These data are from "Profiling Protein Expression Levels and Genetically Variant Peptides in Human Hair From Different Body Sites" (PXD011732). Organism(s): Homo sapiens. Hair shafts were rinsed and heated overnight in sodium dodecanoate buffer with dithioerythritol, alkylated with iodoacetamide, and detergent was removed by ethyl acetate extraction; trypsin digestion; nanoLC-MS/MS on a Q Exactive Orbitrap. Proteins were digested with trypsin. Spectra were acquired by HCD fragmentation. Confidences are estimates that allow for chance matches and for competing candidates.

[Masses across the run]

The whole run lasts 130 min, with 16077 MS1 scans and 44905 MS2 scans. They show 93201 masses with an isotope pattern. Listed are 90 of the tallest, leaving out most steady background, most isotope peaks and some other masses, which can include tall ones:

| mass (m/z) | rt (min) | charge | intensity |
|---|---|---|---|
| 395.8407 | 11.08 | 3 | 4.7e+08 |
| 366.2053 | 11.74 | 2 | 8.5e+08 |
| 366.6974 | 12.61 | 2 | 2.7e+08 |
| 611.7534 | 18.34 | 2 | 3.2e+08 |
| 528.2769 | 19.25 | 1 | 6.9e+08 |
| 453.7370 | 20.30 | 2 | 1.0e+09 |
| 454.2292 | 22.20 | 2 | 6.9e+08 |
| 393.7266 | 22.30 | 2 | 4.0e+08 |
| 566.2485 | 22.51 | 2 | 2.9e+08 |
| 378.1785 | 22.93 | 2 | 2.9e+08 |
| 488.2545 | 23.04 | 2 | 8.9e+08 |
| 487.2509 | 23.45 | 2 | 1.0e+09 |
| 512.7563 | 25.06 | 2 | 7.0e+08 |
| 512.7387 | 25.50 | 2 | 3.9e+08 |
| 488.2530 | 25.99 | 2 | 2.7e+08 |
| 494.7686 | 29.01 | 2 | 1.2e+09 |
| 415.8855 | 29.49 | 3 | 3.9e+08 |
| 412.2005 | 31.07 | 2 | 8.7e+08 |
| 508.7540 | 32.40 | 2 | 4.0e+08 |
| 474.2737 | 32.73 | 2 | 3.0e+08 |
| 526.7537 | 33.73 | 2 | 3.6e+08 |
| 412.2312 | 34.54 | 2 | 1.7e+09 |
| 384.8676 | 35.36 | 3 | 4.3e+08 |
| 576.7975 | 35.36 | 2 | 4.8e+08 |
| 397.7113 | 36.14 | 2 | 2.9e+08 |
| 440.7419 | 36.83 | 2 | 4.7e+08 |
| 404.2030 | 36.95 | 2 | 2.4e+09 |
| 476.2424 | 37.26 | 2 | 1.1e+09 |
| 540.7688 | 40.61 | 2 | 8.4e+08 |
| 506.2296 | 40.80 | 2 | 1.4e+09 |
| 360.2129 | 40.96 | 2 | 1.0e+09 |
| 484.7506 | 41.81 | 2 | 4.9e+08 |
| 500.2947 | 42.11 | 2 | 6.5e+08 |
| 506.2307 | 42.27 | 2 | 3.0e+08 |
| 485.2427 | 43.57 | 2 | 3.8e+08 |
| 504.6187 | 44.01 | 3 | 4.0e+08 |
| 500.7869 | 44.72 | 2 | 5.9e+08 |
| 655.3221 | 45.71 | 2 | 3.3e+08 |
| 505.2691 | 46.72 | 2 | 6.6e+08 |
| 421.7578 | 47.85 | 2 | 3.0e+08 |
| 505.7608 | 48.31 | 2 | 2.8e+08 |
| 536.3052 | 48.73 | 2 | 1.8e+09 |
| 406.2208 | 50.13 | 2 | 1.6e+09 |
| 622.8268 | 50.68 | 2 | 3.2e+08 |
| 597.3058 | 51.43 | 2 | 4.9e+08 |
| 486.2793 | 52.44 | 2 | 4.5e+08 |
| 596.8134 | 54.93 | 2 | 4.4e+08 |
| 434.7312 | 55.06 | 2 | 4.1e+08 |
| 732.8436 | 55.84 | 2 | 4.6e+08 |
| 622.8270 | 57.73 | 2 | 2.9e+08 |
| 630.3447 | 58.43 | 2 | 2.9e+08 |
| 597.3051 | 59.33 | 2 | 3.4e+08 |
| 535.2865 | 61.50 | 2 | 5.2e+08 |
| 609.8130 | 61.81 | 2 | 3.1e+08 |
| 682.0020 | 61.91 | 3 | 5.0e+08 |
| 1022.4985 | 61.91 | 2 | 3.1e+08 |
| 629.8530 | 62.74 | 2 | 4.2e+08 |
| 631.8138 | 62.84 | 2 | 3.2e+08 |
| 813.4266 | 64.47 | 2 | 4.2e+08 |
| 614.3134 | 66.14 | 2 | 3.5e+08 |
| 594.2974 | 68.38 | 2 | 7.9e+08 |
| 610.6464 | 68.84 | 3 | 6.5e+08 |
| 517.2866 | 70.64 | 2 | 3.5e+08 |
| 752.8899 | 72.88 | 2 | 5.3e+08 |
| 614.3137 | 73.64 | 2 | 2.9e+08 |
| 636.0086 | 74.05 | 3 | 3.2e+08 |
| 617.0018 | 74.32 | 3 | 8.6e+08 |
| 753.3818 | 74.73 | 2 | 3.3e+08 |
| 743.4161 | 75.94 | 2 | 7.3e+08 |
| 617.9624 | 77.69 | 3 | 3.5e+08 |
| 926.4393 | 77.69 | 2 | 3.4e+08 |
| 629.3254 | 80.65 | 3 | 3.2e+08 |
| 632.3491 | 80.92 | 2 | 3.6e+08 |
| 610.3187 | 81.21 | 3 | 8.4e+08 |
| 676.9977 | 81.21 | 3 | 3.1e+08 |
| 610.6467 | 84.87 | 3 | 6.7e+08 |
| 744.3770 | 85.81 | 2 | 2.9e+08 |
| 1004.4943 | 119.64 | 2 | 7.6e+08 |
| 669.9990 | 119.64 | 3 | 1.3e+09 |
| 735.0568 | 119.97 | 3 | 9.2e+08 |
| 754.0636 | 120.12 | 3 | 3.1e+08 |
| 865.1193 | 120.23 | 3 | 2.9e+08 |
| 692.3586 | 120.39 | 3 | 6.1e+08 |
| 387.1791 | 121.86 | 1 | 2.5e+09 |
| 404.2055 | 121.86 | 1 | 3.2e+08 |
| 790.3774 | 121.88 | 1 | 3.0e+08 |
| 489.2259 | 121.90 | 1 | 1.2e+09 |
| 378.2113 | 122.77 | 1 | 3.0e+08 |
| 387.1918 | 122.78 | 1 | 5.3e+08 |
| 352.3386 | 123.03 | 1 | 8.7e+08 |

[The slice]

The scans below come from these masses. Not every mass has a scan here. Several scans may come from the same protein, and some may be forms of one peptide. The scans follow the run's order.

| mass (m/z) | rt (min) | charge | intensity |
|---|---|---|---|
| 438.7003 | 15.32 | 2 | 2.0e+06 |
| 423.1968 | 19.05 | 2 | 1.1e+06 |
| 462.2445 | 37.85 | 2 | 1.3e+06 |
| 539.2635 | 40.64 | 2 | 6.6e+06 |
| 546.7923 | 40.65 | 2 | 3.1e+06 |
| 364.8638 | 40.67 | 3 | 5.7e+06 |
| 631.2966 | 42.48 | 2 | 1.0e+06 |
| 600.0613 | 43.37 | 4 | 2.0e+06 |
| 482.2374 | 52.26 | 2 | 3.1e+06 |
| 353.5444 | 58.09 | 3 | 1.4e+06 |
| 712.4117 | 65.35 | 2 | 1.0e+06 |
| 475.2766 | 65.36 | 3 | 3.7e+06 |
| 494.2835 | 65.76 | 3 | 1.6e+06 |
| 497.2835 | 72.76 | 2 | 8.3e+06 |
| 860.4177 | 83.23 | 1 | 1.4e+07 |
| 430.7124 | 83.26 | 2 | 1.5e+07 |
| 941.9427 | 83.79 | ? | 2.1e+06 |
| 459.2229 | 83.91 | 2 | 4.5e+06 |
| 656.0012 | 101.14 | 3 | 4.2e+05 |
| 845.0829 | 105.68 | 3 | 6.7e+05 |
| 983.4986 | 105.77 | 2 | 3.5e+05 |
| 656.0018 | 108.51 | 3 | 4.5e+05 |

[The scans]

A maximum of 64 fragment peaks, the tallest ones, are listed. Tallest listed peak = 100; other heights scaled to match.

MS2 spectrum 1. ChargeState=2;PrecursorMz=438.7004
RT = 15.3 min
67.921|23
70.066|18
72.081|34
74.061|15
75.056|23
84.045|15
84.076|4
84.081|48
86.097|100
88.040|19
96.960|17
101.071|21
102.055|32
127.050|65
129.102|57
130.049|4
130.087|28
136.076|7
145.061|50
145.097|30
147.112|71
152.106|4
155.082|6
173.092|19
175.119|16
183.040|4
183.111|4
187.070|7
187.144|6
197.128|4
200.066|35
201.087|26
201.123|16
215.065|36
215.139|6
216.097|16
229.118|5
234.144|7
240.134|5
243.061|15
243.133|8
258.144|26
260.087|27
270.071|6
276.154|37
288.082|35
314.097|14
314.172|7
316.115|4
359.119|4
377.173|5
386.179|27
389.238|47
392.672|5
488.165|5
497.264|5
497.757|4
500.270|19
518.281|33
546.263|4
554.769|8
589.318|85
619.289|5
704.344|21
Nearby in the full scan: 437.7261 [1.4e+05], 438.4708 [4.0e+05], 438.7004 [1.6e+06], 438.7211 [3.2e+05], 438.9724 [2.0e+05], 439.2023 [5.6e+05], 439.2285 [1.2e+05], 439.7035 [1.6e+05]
Marked peaks: y1+ (147.112), y2+ (276.154), y3+ (389.238), y4+ (518.281), b3+ (359.119), b4+ (488.165), y1-H2O+ (129.102), y1-NH3+ (130.087), y2-H2O+ (258.144), y4-H2O+ (500.270), a1+ (88.040), immonium E-H2O (84.045), immonium K-NH3 (84.081), immonium L/I (86.097), immonium E (102.055)
ID: DENEIEK (prob. 0.40)

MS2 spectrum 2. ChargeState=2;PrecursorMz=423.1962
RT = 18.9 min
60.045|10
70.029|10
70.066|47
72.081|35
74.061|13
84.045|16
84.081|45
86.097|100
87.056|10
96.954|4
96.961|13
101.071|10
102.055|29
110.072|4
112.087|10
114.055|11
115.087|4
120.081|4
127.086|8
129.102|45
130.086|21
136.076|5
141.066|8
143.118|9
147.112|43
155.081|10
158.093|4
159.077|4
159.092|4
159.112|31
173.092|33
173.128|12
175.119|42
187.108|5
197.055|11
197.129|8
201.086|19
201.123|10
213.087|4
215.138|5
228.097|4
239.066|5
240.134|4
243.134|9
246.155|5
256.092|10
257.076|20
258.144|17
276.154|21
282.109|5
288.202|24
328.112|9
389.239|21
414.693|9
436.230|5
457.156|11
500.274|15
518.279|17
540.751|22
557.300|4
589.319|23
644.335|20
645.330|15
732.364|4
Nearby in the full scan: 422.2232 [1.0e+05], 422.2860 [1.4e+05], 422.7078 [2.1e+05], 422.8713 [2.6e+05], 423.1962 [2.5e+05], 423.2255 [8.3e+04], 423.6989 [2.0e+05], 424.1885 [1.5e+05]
Marked peaks: y1+ (147.112), y3+ (389.239), y4+ (518.279), b2+ (213.087), b3+ (328.112), b4+ (457.156), y1-H2O+ (129.102), y1-NH3+ (130.086), y4-H2O+ (500.274), immonium E-H2O (84.045), immonium K-NH3 (84.081), immonium L/I (86.097), immonium E (102.055)
ID: (+26.02)-EGDEEIK (prob. 0.55) or (+26.02)-EGDEIEK (prob. 0.30)
The peaks leave doubt about the order of one residue pair.
From: Rho guanine nucleotide exchange factor 33 (ARHGEF33, A8MVX0), if the peptide is right

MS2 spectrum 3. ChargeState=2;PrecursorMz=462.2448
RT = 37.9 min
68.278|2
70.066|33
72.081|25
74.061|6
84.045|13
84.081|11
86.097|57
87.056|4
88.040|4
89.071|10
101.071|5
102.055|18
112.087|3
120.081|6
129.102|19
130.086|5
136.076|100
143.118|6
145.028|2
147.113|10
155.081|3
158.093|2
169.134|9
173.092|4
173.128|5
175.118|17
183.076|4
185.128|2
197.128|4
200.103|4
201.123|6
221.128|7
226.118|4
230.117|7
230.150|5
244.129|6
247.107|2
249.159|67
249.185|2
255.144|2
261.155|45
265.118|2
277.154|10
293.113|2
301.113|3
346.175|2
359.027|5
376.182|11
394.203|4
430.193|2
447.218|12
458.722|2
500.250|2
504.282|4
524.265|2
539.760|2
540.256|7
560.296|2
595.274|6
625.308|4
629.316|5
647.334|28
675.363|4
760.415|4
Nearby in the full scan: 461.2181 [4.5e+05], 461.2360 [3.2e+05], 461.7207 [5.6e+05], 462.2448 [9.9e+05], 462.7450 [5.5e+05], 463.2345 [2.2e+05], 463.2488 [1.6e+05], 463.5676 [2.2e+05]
Marked peaks: y1+ (147.113), y2+ (261.155), y3+ (376.182), y4+ (447.218), y5+ (560.296), y6+ (647.334), y7+ (760.415), b2+ (277.154), y1-H2O+ (129.102), y1-NH3+ (130.086), y2-NH3+ (244.129), y4-NH3+ (430.193), b3-H2O+ (346.175), a2+ (249.159), int LS-CO (173.128), int LA (185.128), int LS (201.123), int AN(+0.98)N (301.113), immonium K-NH3 (84.081), immonium L/I (86.097), immonium N (87.056), immonium Y (136.076)
ID: YLSLAN(+0.98)NK (prob. 0.95)
From: Leucine-rich repeat-containing protein 15 (LRRC15, Q8TF66)

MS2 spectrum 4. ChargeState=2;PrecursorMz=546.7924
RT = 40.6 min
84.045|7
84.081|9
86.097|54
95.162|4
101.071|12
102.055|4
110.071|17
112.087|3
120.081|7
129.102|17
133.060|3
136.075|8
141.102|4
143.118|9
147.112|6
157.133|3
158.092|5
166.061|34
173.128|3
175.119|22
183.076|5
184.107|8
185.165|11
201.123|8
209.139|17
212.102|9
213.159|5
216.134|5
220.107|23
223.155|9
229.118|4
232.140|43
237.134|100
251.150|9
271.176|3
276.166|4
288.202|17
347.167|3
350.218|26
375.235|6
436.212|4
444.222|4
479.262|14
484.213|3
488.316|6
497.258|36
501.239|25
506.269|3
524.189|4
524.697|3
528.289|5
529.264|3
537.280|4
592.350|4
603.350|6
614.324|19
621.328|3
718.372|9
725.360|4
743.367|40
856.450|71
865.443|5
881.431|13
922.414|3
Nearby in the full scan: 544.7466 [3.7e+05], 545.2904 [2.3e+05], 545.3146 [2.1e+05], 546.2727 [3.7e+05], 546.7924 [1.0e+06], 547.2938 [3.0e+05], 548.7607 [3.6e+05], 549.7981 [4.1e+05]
Marked peaks: y1+ (175.119), y2+ (232.140), y3+ (347.167), y4+ (444.222), y5+ (501.239), y6+ (614.324), y7+ (743.367), y8+ (856.450), y9++ (497.258), b2+ (237.134), b3+ (350.218), b4+ (479.262), y1-NH3+ (158.092), y5-NH3+ (484.213), y7-H2O+ (725.360), a2+ (209.139), int HI-CO (223.155), int HI (251.150), immonium E-H2O (84.045), immonium L/I (86.097), immonium E (102.055), immonium H (110.071), immonium R-NH3 (112.087)
ID: VHIEIGPDGR (prob. 0.99)
From: Heterogeneous nuclear ribonucleoprotein H (HNRNPH1, P31943) (or a close relative)

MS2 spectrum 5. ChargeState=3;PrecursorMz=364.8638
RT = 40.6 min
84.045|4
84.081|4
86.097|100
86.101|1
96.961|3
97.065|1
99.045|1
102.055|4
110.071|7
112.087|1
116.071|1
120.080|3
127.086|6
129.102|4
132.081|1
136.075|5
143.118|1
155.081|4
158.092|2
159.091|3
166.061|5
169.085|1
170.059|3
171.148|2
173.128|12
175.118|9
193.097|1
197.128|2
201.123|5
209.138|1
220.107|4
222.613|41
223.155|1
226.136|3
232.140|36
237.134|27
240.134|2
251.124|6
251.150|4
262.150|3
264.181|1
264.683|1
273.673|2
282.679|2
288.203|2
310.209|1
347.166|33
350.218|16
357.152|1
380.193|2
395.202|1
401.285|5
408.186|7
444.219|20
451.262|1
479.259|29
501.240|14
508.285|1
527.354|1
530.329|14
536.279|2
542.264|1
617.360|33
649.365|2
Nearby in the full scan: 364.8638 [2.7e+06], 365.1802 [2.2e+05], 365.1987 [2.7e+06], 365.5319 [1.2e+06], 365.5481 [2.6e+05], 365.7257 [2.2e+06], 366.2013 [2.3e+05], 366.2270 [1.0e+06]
Same neutral mass as scan 4, at another charge and at about the same time. The peaks in common include that scan's b2+, b3+, b4+, y1+, y2+, y3+, y4+ and y5+.
Marked peaks: y1+ (175.118), y2+ (232.140), y3+ (347.166), y4+ (444.219), y4++ (222.613), y5+ (501.240), y5++ (251.124), b2+ (237.134), b3+ (350.218), b4+ (479.259), b4++ (240.134), b6+ (649.365), y1-NH3+ (158.092), a2+ (209.138), a4+ (451.262), int GP-CO (127.086), int GP (155.081), int HI-CO (223.155), int HI (251.150), int HIE (380.193), immonium E-H2O (84.045), immonium L/I (86.097), immonium E (102.055), immonium H (110.071), immonium R-NH3 (112.087)
ID: VHIEIGPDGR (prob. 0.99)
From: Heterogeneous nuclear ribonucleoprotein H (HNRNPH1, P31943) (or a close relative)

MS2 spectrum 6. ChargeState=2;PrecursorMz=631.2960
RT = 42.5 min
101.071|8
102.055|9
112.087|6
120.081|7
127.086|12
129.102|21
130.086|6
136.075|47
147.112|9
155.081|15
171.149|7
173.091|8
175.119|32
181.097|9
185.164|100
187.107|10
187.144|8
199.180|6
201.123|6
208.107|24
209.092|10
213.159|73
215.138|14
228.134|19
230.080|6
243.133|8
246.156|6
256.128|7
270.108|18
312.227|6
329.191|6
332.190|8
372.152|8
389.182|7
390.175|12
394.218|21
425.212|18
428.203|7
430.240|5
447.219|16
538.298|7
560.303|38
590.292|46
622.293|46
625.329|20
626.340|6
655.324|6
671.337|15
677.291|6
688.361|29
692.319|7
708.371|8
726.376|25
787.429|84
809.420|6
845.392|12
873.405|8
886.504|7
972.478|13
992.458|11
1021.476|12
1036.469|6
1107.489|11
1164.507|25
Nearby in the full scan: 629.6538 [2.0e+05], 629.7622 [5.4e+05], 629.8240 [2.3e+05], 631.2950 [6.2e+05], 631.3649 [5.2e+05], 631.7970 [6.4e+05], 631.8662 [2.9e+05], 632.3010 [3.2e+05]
Marked peaks: y1+ (175.119), y3+ (425.212), y4+ (538.298), y5+ (625.329), y6+ (726.376), y7+ (873.405), y8+ (1036.469), b3+ (389.182), y6-H2O+ (708.371), y7-H2O++ (428.203), y8-CH4SO+ (972.478), b2-H2O+ (208.107), b2-NH3+ (209.092), b3-NH3+ (372.152), a1+ (101.071), parent-H2O++ (622.293), immonium R-NH3 (112.087), immonium Y (136.075)
ID: QPYM(+15.99)TSISYR (prob. 0.99)
From: Keratin-associated protein 16-1 (KRTAP16-1, A8MUX0) (or a close relative)

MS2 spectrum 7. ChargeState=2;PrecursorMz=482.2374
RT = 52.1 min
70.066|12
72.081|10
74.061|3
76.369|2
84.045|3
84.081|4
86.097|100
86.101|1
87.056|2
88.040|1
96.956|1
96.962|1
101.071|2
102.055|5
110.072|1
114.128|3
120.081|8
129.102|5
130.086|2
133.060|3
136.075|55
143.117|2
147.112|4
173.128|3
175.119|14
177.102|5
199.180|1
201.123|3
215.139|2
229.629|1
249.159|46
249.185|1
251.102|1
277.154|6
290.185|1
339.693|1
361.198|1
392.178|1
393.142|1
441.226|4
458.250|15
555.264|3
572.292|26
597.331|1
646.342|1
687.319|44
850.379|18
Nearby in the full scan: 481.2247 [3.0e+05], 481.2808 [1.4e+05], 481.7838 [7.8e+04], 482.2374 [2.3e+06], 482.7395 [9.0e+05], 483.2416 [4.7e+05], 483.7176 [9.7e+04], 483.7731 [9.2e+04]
Marked peaks: y1+ (175.119), y2+ (361.198), y3+ (458.250), y4+ (572.292), y5+ (687.319), y6+ (850.379), b2+ (277.154), b3+ (392.178), y3-NH3+ (441.226), y4-NH3+ (555.264), a2+ (249.159), int YDN (393.142), immonium P (70.066), immonium L/I (86.097), immonium N (87.056), immonium D (88.040), immonium Y (136.075)
ID: LYDNPWR (prob. 0.99)
From: Leucine-rich repeat-containing protein 15 (LRRC15, Q8TF66)

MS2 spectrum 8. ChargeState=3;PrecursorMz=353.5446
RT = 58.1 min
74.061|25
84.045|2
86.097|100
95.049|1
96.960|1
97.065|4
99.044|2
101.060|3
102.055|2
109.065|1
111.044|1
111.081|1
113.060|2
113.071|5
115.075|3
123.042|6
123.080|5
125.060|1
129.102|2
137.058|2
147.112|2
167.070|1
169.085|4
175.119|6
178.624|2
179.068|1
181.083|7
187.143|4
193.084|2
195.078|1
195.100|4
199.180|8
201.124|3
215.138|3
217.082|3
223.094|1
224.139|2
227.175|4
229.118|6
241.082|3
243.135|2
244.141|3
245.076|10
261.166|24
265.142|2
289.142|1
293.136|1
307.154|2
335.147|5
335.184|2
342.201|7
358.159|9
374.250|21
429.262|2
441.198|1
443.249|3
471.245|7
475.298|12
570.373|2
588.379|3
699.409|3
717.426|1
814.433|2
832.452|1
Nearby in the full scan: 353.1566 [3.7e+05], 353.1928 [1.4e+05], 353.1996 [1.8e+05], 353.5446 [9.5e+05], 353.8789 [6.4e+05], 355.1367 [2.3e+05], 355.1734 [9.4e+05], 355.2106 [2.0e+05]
Marked peaks: y1+ (147.112), y1++ (74.061), y5+ (588.379), y6+ (717.426), b2+ (229.118), b3+ (342.201), b4+ (471.245), y1-H2O+ (129.102), y6-H2O+ (699.409), a1+ (102.055), a2+ (201.124), a4+ (443.249), int IE-CO (215.138), int IE (243.135), immonium E-H2O (84.045), immonium L/I (86.097)
ID: (+42.01)-SVIENAKKK (prob. 0.85)
From: MICOS complex subunit MIC60 (IMMT, Q16891)

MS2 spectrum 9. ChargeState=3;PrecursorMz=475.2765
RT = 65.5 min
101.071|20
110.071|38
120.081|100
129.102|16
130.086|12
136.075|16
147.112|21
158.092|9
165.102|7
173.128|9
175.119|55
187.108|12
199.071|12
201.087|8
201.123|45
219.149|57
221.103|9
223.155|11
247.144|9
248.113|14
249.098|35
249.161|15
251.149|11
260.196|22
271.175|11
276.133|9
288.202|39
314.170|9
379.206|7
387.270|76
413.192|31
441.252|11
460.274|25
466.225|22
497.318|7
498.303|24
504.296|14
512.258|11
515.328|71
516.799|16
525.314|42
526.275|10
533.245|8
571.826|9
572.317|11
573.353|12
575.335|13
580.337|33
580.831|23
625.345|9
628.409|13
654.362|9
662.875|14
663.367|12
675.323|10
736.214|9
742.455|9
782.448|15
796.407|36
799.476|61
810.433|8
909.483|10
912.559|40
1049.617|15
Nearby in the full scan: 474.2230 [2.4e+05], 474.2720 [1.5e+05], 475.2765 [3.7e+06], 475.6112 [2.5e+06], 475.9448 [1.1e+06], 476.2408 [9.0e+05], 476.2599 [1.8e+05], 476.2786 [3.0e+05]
Marked peaks: y1+ (175.119), y2+ (288.202), y3+ (387.270), y4+ (515.328), y5+ (628.409), y6+ (742.455), y7+ (799.476), y8+ (912.559), y9+ (1049.617), y9++ (525.314), y11++ (662.875), b2+ (247.144), b4+ (512.258), b5+ (625.345), b7+ (796.407), b8+ (909.483), y1-NH3+ (158.092), y2-NH3+ (271.175), y4-H2O+ (497.318), y4-NH3+ (498.303), y7-NH3+ (782.448), y9-NH3++ (516.799), y10-NH3++ (580.831), y11-NH3++ (654.362), a2+ (219.149), int HL-CO (223.155), int HL (251.149), int FQ (276.133), int QHL (379.206), int FQH (413.192), int FQHL (526.275), immonium Q (101.071), immonium H (110.071), immonium F (120.081)
ID: VFQHLGNLQVLR (prob. 0.99)
From: Leucine-rich repeat-containing protein 15 (LRRC15, Q8TF66)

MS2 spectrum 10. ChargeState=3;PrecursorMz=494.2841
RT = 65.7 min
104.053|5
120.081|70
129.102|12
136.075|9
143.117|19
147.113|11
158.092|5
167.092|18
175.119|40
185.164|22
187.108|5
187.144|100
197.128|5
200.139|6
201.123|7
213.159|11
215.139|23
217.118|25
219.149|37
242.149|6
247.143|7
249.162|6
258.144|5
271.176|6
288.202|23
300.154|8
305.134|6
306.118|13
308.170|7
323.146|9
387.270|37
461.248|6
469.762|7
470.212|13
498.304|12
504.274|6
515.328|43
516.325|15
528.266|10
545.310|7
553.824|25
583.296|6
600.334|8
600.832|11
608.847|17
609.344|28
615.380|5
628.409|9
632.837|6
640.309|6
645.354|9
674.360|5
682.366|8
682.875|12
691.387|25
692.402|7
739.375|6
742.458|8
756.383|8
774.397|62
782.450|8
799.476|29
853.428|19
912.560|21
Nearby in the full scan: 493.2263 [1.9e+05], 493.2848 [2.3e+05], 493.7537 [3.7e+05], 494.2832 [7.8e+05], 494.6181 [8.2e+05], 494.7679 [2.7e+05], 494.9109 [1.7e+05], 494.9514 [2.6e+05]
Against scan 9, this peptide measures about 57.02 Da heavier. Shared peaks include that scan's y1+, y2+, y3+, y4+, y5+, y6+, y7+ and y8+. Moved by the same mass, divided by the ion's charge: scan 9's b5+ to 682.366, b7+ to 853.428, y9++ to 553.824, y11++ to 691.387.
Marked peaks: y1+ (175.119), y2+ (288.202), y3+ (387.270), y4+ (515.328), y5+ (628.409), y6+ (742.458), y7+ (799.476), y8+ (912.560), y9++ (553.824), y11++ (691.387), b2+ (247.143), b5+ (682.366), b7+ (853.428), y1-NH3+ (158.092), y2-NH3+ (271.176), y4-NH3+ (498.304), y7-NH3+ (782.450), y9-NH3++ (545.310), y10-NH3++ (609.344), y11-NH3++ (682.875), b11-NH3++ (645.354), a2+ (219.149), int VL-CO (185.164), int VL (213.159), int LQ (242.149), int H(+57.02)L (308.170), int QH(+57.02) (323.146), int FQH(+57.02) (470.212), int FQH(+57.02)L (583.296), immonium F (120.081)
ID: VFQH(+57.02)LGNLQVLR (prob. 0.90)
From: Leucine-rich repeat-containing protein 15 (LRRC15, Q8TF66)

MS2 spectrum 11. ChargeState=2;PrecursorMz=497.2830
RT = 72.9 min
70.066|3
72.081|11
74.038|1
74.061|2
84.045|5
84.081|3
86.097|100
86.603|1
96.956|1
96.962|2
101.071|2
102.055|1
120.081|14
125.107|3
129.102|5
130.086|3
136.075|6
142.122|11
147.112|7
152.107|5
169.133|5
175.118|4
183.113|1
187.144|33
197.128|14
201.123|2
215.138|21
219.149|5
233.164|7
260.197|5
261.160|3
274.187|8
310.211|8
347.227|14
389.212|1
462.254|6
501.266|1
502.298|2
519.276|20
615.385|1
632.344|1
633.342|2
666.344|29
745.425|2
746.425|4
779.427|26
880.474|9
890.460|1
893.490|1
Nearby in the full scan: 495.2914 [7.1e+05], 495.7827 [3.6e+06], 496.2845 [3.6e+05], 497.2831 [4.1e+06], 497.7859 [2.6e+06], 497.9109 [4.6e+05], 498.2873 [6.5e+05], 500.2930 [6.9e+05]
Marked peaks: y1+ (147.112), y2+ (260.197), y3+ (347.227), y4+ (462.254), y5+ (519.276), y6+ (666.344), y7+ (779.427), y8+ (880.474), b2+ (215.138), y1-H2O+ (129.102), y1-NH3+ (130.086), y5-H2O+ (501.266), b2-H2O+ (197.128), b3-H2O+ (310.211), a2+ (187.144), int SL-H2O (183.113), int SL (201.123), int LF-CO (233.164), int LF (261.160), immonium T (74.061), immonium K-NH3 (84.081), immonium L/I (86.097), immonium F (120.081)
ID: LTLFGN(+0.98)SLK (prob. 0.99)
From: Leucine-rich repeat-containing protein 15 (LRRC15, Q8TF66)

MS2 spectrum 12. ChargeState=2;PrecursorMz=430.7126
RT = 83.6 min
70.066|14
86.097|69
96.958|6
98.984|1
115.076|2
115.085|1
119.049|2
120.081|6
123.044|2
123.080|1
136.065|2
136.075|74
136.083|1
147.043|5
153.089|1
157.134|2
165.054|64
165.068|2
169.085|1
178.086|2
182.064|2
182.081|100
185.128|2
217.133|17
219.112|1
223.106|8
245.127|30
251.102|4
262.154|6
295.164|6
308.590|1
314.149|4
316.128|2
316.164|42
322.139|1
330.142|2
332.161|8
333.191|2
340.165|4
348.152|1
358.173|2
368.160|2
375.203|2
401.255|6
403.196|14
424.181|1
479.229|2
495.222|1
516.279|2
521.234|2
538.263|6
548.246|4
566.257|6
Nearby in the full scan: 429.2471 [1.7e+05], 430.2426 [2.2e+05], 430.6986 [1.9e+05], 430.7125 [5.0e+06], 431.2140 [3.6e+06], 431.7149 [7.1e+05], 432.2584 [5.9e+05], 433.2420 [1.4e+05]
Marked peaks: y1+ (182.081), y2+ (295.164), b2+ (251.102), b3+ (348.152), b4+ (495.222), b5+ (566.257), b3-H2O+ (330.142), b5-H2O+ (548.246), a2+ (223.106), a5+ (538.263), int AL-CO (157.134), int AL (185.128), int PF-CO (217.133), int FA (219.112), int PF (245.127), int SPF-H2O (314.149), int PFA (316.164), int SPF (332.161), int SPFA (403.196), immonium P (70.066), immonium L/I (86.097), immonium F (120.081), immonium Y (136.075)
ID: YSPFALY (prob. 0.95)
From: Keratin-associated protein 8-1 (KRTAP8-1, Q8IUC2) (or a close relative)

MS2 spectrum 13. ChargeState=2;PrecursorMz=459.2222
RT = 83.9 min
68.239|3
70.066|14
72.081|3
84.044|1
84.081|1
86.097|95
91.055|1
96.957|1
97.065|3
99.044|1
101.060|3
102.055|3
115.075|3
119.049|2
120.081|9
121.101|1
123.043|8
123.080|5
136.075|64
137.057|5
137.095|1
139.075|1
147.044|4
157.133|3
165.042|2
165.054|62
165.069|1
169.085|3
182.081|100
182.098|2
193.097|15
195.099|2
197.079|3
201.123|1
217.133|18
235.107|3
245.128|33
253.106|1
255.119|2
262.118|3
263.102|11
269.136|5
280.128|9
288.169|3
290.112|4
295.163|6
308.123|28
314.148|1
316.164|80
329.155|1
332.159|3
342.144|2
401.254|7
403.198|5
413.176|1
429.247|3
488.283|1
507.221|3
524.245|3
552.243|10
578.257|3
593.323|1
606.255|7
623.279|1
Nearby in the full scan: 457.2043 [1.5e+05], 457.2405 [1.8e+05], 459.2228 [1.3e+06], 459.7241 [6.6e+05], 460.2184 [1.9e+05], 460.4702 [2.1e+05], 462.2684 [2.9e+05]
Compared with scan 12, this peptide measures about 57.02 Da heavier. Recurring here: scan 12's y1+ and y2+. Shifted by that mass: scan 12's b2+ to 308.123, b4+ to 552.243, b5+ to 623.279.
Marked peaks: y1+ (182.081), y2+ (295.163), b2+ (308.123), b4+ (552.243), b5+ (623.279), b2-H2O+ (290.112), a1+ (193.097), a2+ (280.128), a4+ (524.245), int PF-CO (217.133), int PF (245.128), int SPF-H2O (314.148), int PFA (316.164), int SPF (332.159), int SPFA (403.198), int PFAL (429.247), immonium P (70.066), immonium L/I (86.097), immonium F (120.081), immonium Y (136.075)
ID: (+57.02)-YSPFALY (prob. 0.50)
From: Keratin-associated protein 8-1 (KRTAP8-1, Q8IUC2) (or a close relative), if the peptide is right

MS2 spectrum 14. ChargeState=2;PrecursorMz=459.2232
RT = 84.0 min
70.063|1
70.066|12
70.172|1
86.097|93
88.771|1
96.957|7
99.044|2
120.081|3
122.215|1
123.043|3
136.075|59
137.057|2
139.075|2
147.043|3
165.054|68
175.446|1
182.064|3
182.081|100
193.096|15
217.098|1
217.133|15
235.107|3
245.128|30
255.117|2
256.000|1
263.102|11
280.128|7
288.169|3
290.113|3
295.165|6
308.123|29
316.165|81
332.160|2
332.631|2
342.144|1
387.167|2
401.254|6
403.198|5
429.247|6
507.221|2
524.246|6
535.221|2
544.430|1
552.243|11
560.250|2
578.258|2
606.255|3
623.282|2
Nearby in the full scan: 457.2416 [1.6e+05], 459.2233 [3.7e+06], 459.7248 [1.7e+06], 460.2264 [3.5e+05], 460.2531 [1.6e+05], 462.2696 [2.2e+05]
Marked peaks: y1+ (182.081), y2+ (295.165), b2+ (308.123), b4+ (552.243), b5+ (623.282), b2-H2O+ (290.113), b3-H2O+ (387.167), a1+ (193.096), a2+ (280.128), a4+ (524.246), int PF-CO (217.133), int PF (245.128), int PFA (316.165), int SPF (332.160), int SPFA (403.198), int PFAL (429.247), immonium P (70.066), immonium L/I (86.097), immonium F (120.081), immonium Y (136.075)
ID: (+57.02)-YSPFALY (prob. 0.40)
From: Keratin-associated protein 8-1 (KRTAP8-1, Q8IUC2) (or a close relative), if the peptide is right

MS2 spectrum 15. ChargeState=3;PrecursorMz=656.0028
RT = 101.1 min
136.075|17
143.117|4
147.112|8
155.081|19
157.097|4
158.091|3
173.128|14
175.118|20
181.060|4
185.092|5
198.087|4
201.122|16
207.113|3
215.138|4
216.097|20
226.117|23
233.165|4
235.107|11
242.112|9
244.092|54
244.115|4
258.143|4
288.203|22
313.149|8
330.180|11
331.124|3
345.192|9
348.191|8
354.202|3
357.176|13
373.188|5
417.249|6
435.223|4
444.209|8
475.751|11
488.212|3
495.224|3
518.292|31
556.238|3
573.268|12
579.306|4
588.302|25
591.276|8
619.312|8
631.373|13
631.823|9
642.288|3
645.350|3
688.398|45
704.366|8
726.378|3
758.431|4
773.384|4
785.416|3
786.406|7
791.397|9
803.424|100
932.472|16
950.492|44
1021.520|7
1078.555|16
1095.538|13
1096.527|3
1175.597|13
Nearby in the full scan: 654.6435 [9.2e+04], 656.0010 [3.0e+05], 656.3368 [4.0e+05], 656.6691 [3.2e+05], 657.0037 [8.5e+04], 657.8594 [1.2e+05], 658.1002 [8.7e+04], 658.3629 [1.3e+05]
Marked peaks: y1+ (175.118), y2+ (288.203), y3+ (417.249), y4+ (518.292), y5+ (631.373), y6+ (688.398), y7+ (803.424), y8+ (950.492), y8++ (475.751), y9+ (1021.520), y10+ (1078.555), y11+ (1175.597), y11++ (588.302), y12++ (631.823), b2+ (244.092), b3+ (357.176), b4+ (444.209), b5+ (591.276), b6+ (704.366), b7+ (791.397), y1-NH3+ (158.091), y7-H2O+ (785.416), y7-NH3+ (786.406), y8-H2O+ (932.472), y11-H2O++ (579.306), b5-H2O+ (573.268), b7-H2O+ (773.384), a2+ (216.097), int PG (155.081), int SP-CO (157.097), int IS-CO (173.128), int SP (185.092), int IS (201.122), int SF-CO (207.113), int LT (215.138), int PGA (226.117), int SF (235.107), int SPG (242.112), int SPGA (313.149), int ISF-H2O (330.180), int ISF (348.191), int PGAF (373.188), int SFIS (435.223), int PGAFN(+0.98) (488.212)
ID: N(+0.98)QISFISPGAFN(+0.98)GLTELR (prob. 0.85) or NQ(+0.98)ISFISPGAFN(+0.98)GLTELR (prob. 0.15)
These differ only in where the modification sits.
From: Leucine-rich repeat-containing protein 15 (LRRC15, Q8TF66)

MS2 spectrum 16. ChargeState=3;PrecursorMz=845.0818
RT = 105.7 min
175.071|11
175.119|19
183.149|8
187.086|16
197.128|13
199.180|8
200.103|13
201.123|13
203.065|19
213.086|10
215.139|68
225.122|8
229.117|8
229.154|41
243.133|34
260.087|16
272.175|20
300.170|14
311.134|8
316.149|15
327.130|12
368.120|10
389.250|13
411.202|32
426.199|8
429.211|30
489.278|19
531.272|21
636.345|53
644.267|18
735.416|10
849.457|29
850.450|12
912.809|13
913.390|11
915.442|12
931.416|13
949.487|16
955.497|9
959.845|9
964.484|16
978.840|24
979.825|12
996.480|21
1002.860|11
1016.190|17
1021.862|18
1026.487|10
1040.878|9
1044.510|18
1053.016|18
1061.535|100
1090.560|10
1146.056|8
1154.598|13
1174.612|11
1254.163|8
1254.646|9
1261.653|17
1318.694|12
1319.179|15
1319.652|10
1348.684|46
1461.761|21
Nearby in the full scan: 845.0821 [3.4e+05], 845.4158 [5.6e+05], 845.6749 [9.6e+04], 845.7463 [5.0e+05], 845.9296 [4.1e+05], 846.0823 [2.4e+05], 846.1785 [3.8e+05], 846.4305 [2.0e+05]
Marked peaks: y1+ (175.119), y4+ (489.278), y5+ (636.345), y6+ (735.416), y7+ (849.457), y8+ (964.484), y9+ (1061.535), y9++ (531.272), y10+ (1174.612), y11+ (1261.653), y12+ (1348.684), y13+ (1461.761), y17++ (996.480), y18++ (1053.016), y19++ (1146.056), b2+ (243.133), b3+ (429.211), y9-NH3+ (1044.510), b2-H2O+ (225.122), b3-H2O+ (411.202), a2+ (215.139), int SS (175.071), int IS (201.123), int PD (213.086), int LW-CO (272.175), int LW (300.170), int PDN (327.130), int DN(+0.98)H (368.120), int PDNV (426.199)
ID: ELWLYDN(+0.98)HISSLPDNVFSNLR (prob. 0.90)
From: Leucine-rich repeat-containing protein 15 (LRRC15, Q8TF66)

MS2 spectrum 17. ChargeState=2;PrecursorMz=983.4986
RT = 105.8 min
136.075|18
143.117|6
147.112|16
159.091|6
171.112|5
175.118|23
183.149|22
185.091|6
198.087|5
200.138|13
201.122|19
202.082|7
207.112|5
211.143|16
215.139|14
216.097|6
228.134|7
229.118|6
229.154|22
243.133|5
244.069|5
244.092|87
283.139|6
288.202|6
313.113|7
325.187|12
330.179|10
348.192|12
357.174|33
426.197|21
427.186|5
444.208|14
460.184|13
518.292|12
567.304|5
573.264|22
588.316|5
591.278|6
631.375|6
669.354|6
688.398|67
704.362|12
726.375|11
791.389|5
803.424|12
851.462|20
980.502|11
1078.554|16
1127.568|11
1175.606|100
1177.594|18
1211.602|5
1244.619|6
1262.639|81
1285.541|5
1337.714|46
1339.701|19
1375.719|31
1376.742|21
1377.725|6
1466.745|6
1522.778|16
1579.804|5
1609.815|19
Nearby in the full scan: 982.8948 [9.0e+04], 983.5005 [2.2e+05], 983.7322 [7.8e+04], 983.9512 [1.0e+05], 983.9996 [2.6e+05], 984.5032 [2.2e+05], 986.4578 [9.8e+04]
Same neutral mass as scan 15, in a different charge state, but 5 min later. Shared peaks include that scan's y1+, y2+, y4+, y5+, y6+, y7+, y10+ and y11+.
Marked peaks: y1+ (175.118), y2+ (288.202), y4+ (518.292), y5+ (631.375), y6+ (688.398), y7+ (803.424), y10+ (1078.554), y11+ (1175.606), y12+ (1262.639), y13+ (1375.719), y14+ (1522.778), y15+ (1609.815), b2+ (244.092), b3+ (357.174), b4+ (444.208), b5+ (591.278), b6+ (704.362), b7+ (791.389), y12-H2O+ (1244.619), b4-H2O+ (426.197), b4-NH3+ (427.186), b5-H2O+ (573.264), a2+ (216.097), int GL-CO (143.117), int GL (171.112), int SP (185.091), int IS (201.122), int LT (215.139), int EL (243.133), int ISF-H2O (330.179), int ISF (348.192)
ID: N(+0.98)QISFISPGAFN(+0.98)GLTELR (prob. 0.60) or NQ(+0.98)ISFISPGAFN(+0.98)GLTELR (prob. 0.35)
These differ only in where the modification sits.
From: Leucine-rich repeat-containing protein 15 (LRRC15, Q8TF66)

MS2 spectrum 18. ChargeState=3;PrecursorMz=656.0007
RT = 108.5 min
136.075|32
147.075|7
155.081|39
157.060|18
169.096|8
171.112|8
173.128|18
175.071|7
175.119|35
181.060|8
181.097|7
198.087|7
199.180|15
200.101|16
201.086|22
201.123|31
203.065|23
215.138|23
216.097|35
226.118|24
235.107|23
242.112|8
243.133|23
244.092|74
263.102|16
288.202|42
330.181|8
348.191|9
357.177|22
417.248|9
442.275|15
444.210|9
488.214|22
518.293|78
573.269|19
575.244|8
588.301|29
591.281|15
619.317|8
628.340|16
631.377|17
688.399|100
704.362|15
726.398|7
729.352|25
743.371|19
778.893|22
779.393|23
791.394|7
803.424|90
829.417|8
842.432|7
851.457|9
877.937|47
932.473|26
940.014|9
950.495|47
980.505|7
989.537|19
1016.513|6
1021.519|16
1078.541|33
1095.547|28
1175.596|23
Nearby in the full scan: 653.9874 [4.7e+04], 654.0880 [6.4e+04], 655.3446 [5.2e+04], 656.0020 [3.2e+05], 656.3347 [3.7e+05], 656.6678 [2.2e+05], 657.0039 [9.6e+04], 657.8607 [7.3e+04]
The same precursor as scan 15, but 7 min later. Recurring here: scan 15's y5+, y6+, y7+, y8+, y9+, y10+, y11+ and y11++.
Marked peaks: y1+ (175.119), y2+ (288.202), y3+ (417.248), y4+ (518.293), y5+ (631.377), y6+ (688.399), y7+ (803.424), y8+ (950.495), y9+ (1021.519), y10+ (1078.541), y11+ (1175.596), y11++ (588.301), b2+ (244.092), b3+ (357.177), b4+ (444.210), b5+ (591.281), b6+ (704.362), b7+ (791.394), b10+ (1016.513), y8-H2O+ (932.473), b5-H2O+ (573.269), a2+ (216.097), int PG (155.081), int GL (171.112), int IS-CO (173.128), int IS (201.123), int LT (215.138), int PGA (226.118), int SF (235.107), int SPG (242.112), int EL (243.133), int FN(+0.98) (263.102), int ISF-H2O (330.181), int ISF (348.191), int PGAFN(+0.98) (488.214)
ID: N(+0.98)QISFISPGAFN(+0.98)GLTELR (prob. 0.70) or NQ(+0.98)ISFISPGAFN(+0.98)GLTELR (prob. 0.30)
These differ only in where the modification sits.
From: Leucine-rich repeat-containing protein 15 (LRRC15, Q8TF66)

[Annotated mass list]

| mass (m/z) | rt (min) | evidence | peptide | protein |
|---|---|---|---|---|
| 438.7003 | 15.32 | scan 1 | DENEIEK (only a guess) | - |
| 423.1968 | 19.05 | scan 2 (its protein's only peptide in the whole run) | (+26.02)-EGDEEIK (uncertain) | ARHGEF33, if the peptide is right (rests on one peptide) |
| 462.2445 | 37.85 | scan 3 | YLSLAN(+0.98)NK | LRRC15 |
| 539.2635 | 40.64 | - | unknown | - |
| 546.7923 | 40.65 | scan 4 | VHIEIGPDGR | HNRNPH1 (or a close relative) |
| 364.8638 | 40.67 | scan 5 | VHIEIGPDGR | HNRNPH1 (or a close relative) |
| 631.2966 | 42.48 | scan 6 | QPYM(+15.99)TSISYR | KRTAP16-1 (or a close relative) |
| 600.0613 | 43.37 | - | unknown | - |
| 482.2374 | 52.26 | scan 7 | LYDNPWR | LRRC15 |
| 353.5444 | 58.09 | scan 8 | (+42.01)-SVIENAKKK | IMMT |
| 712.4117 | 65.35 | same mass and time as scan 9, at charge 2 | VFQHLGNLQVLR | LRRC15 |
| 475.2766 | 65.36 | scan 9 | VFQHLGNLQVLR | LRRC15 |
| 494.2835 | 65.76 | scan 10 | VFQH(+57.02)LGNLQVLR | LRRC15 |
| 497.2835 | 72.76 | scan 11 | LTLFGN(+0.98)SLK | LRRC15 |
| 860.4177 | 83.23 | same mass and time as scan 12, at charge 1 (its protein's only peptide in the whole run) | YSPFALY | KRTAP8-1 (or a close relative) (rests on one peptide) |
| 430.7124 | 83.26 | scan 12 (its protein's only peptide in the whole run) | YSPFALY | KRTAP8-1 (or a close relative) (rests on one peptide) |
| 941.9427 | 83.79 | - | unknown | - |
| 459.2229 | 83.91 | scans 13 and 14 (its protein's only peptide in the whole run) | (+57.02)-YSPFALY (uncertain) | KRTAP8-1 (or a close relative), if the peptide is right (rests on one peptide) |
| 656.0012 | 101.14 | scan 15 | N(+0.98)QISFISPGAFN(+0.98)GLTELR (site uncertain) | LRRC15 |
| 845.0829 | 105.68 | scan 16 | ELWLYDN(+0.98)HISSLPDNVFSNLR | LRRC15 |
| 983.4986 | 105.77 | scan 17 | N(+0.98)QISFISPGAFN(+0.98)GLTELR (site uncertain) | LRRC15 |
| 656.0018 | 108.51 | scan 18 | N(+0.98)QISFISPGAFN(+0.98)GLTELR (site uncertain) | LRRC15 |

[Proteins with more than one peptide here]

- Scans 3, 7, 9, 10, 11, 15, 16, 17 and 18: 6 peptides of Leucine-rich repeat-containing protein 15 (LRRC15, Q8TF66). These scans cover residues 105-112, 192-203, 274-282, 297-317, 327-344 and 420-426 of its 581 residues.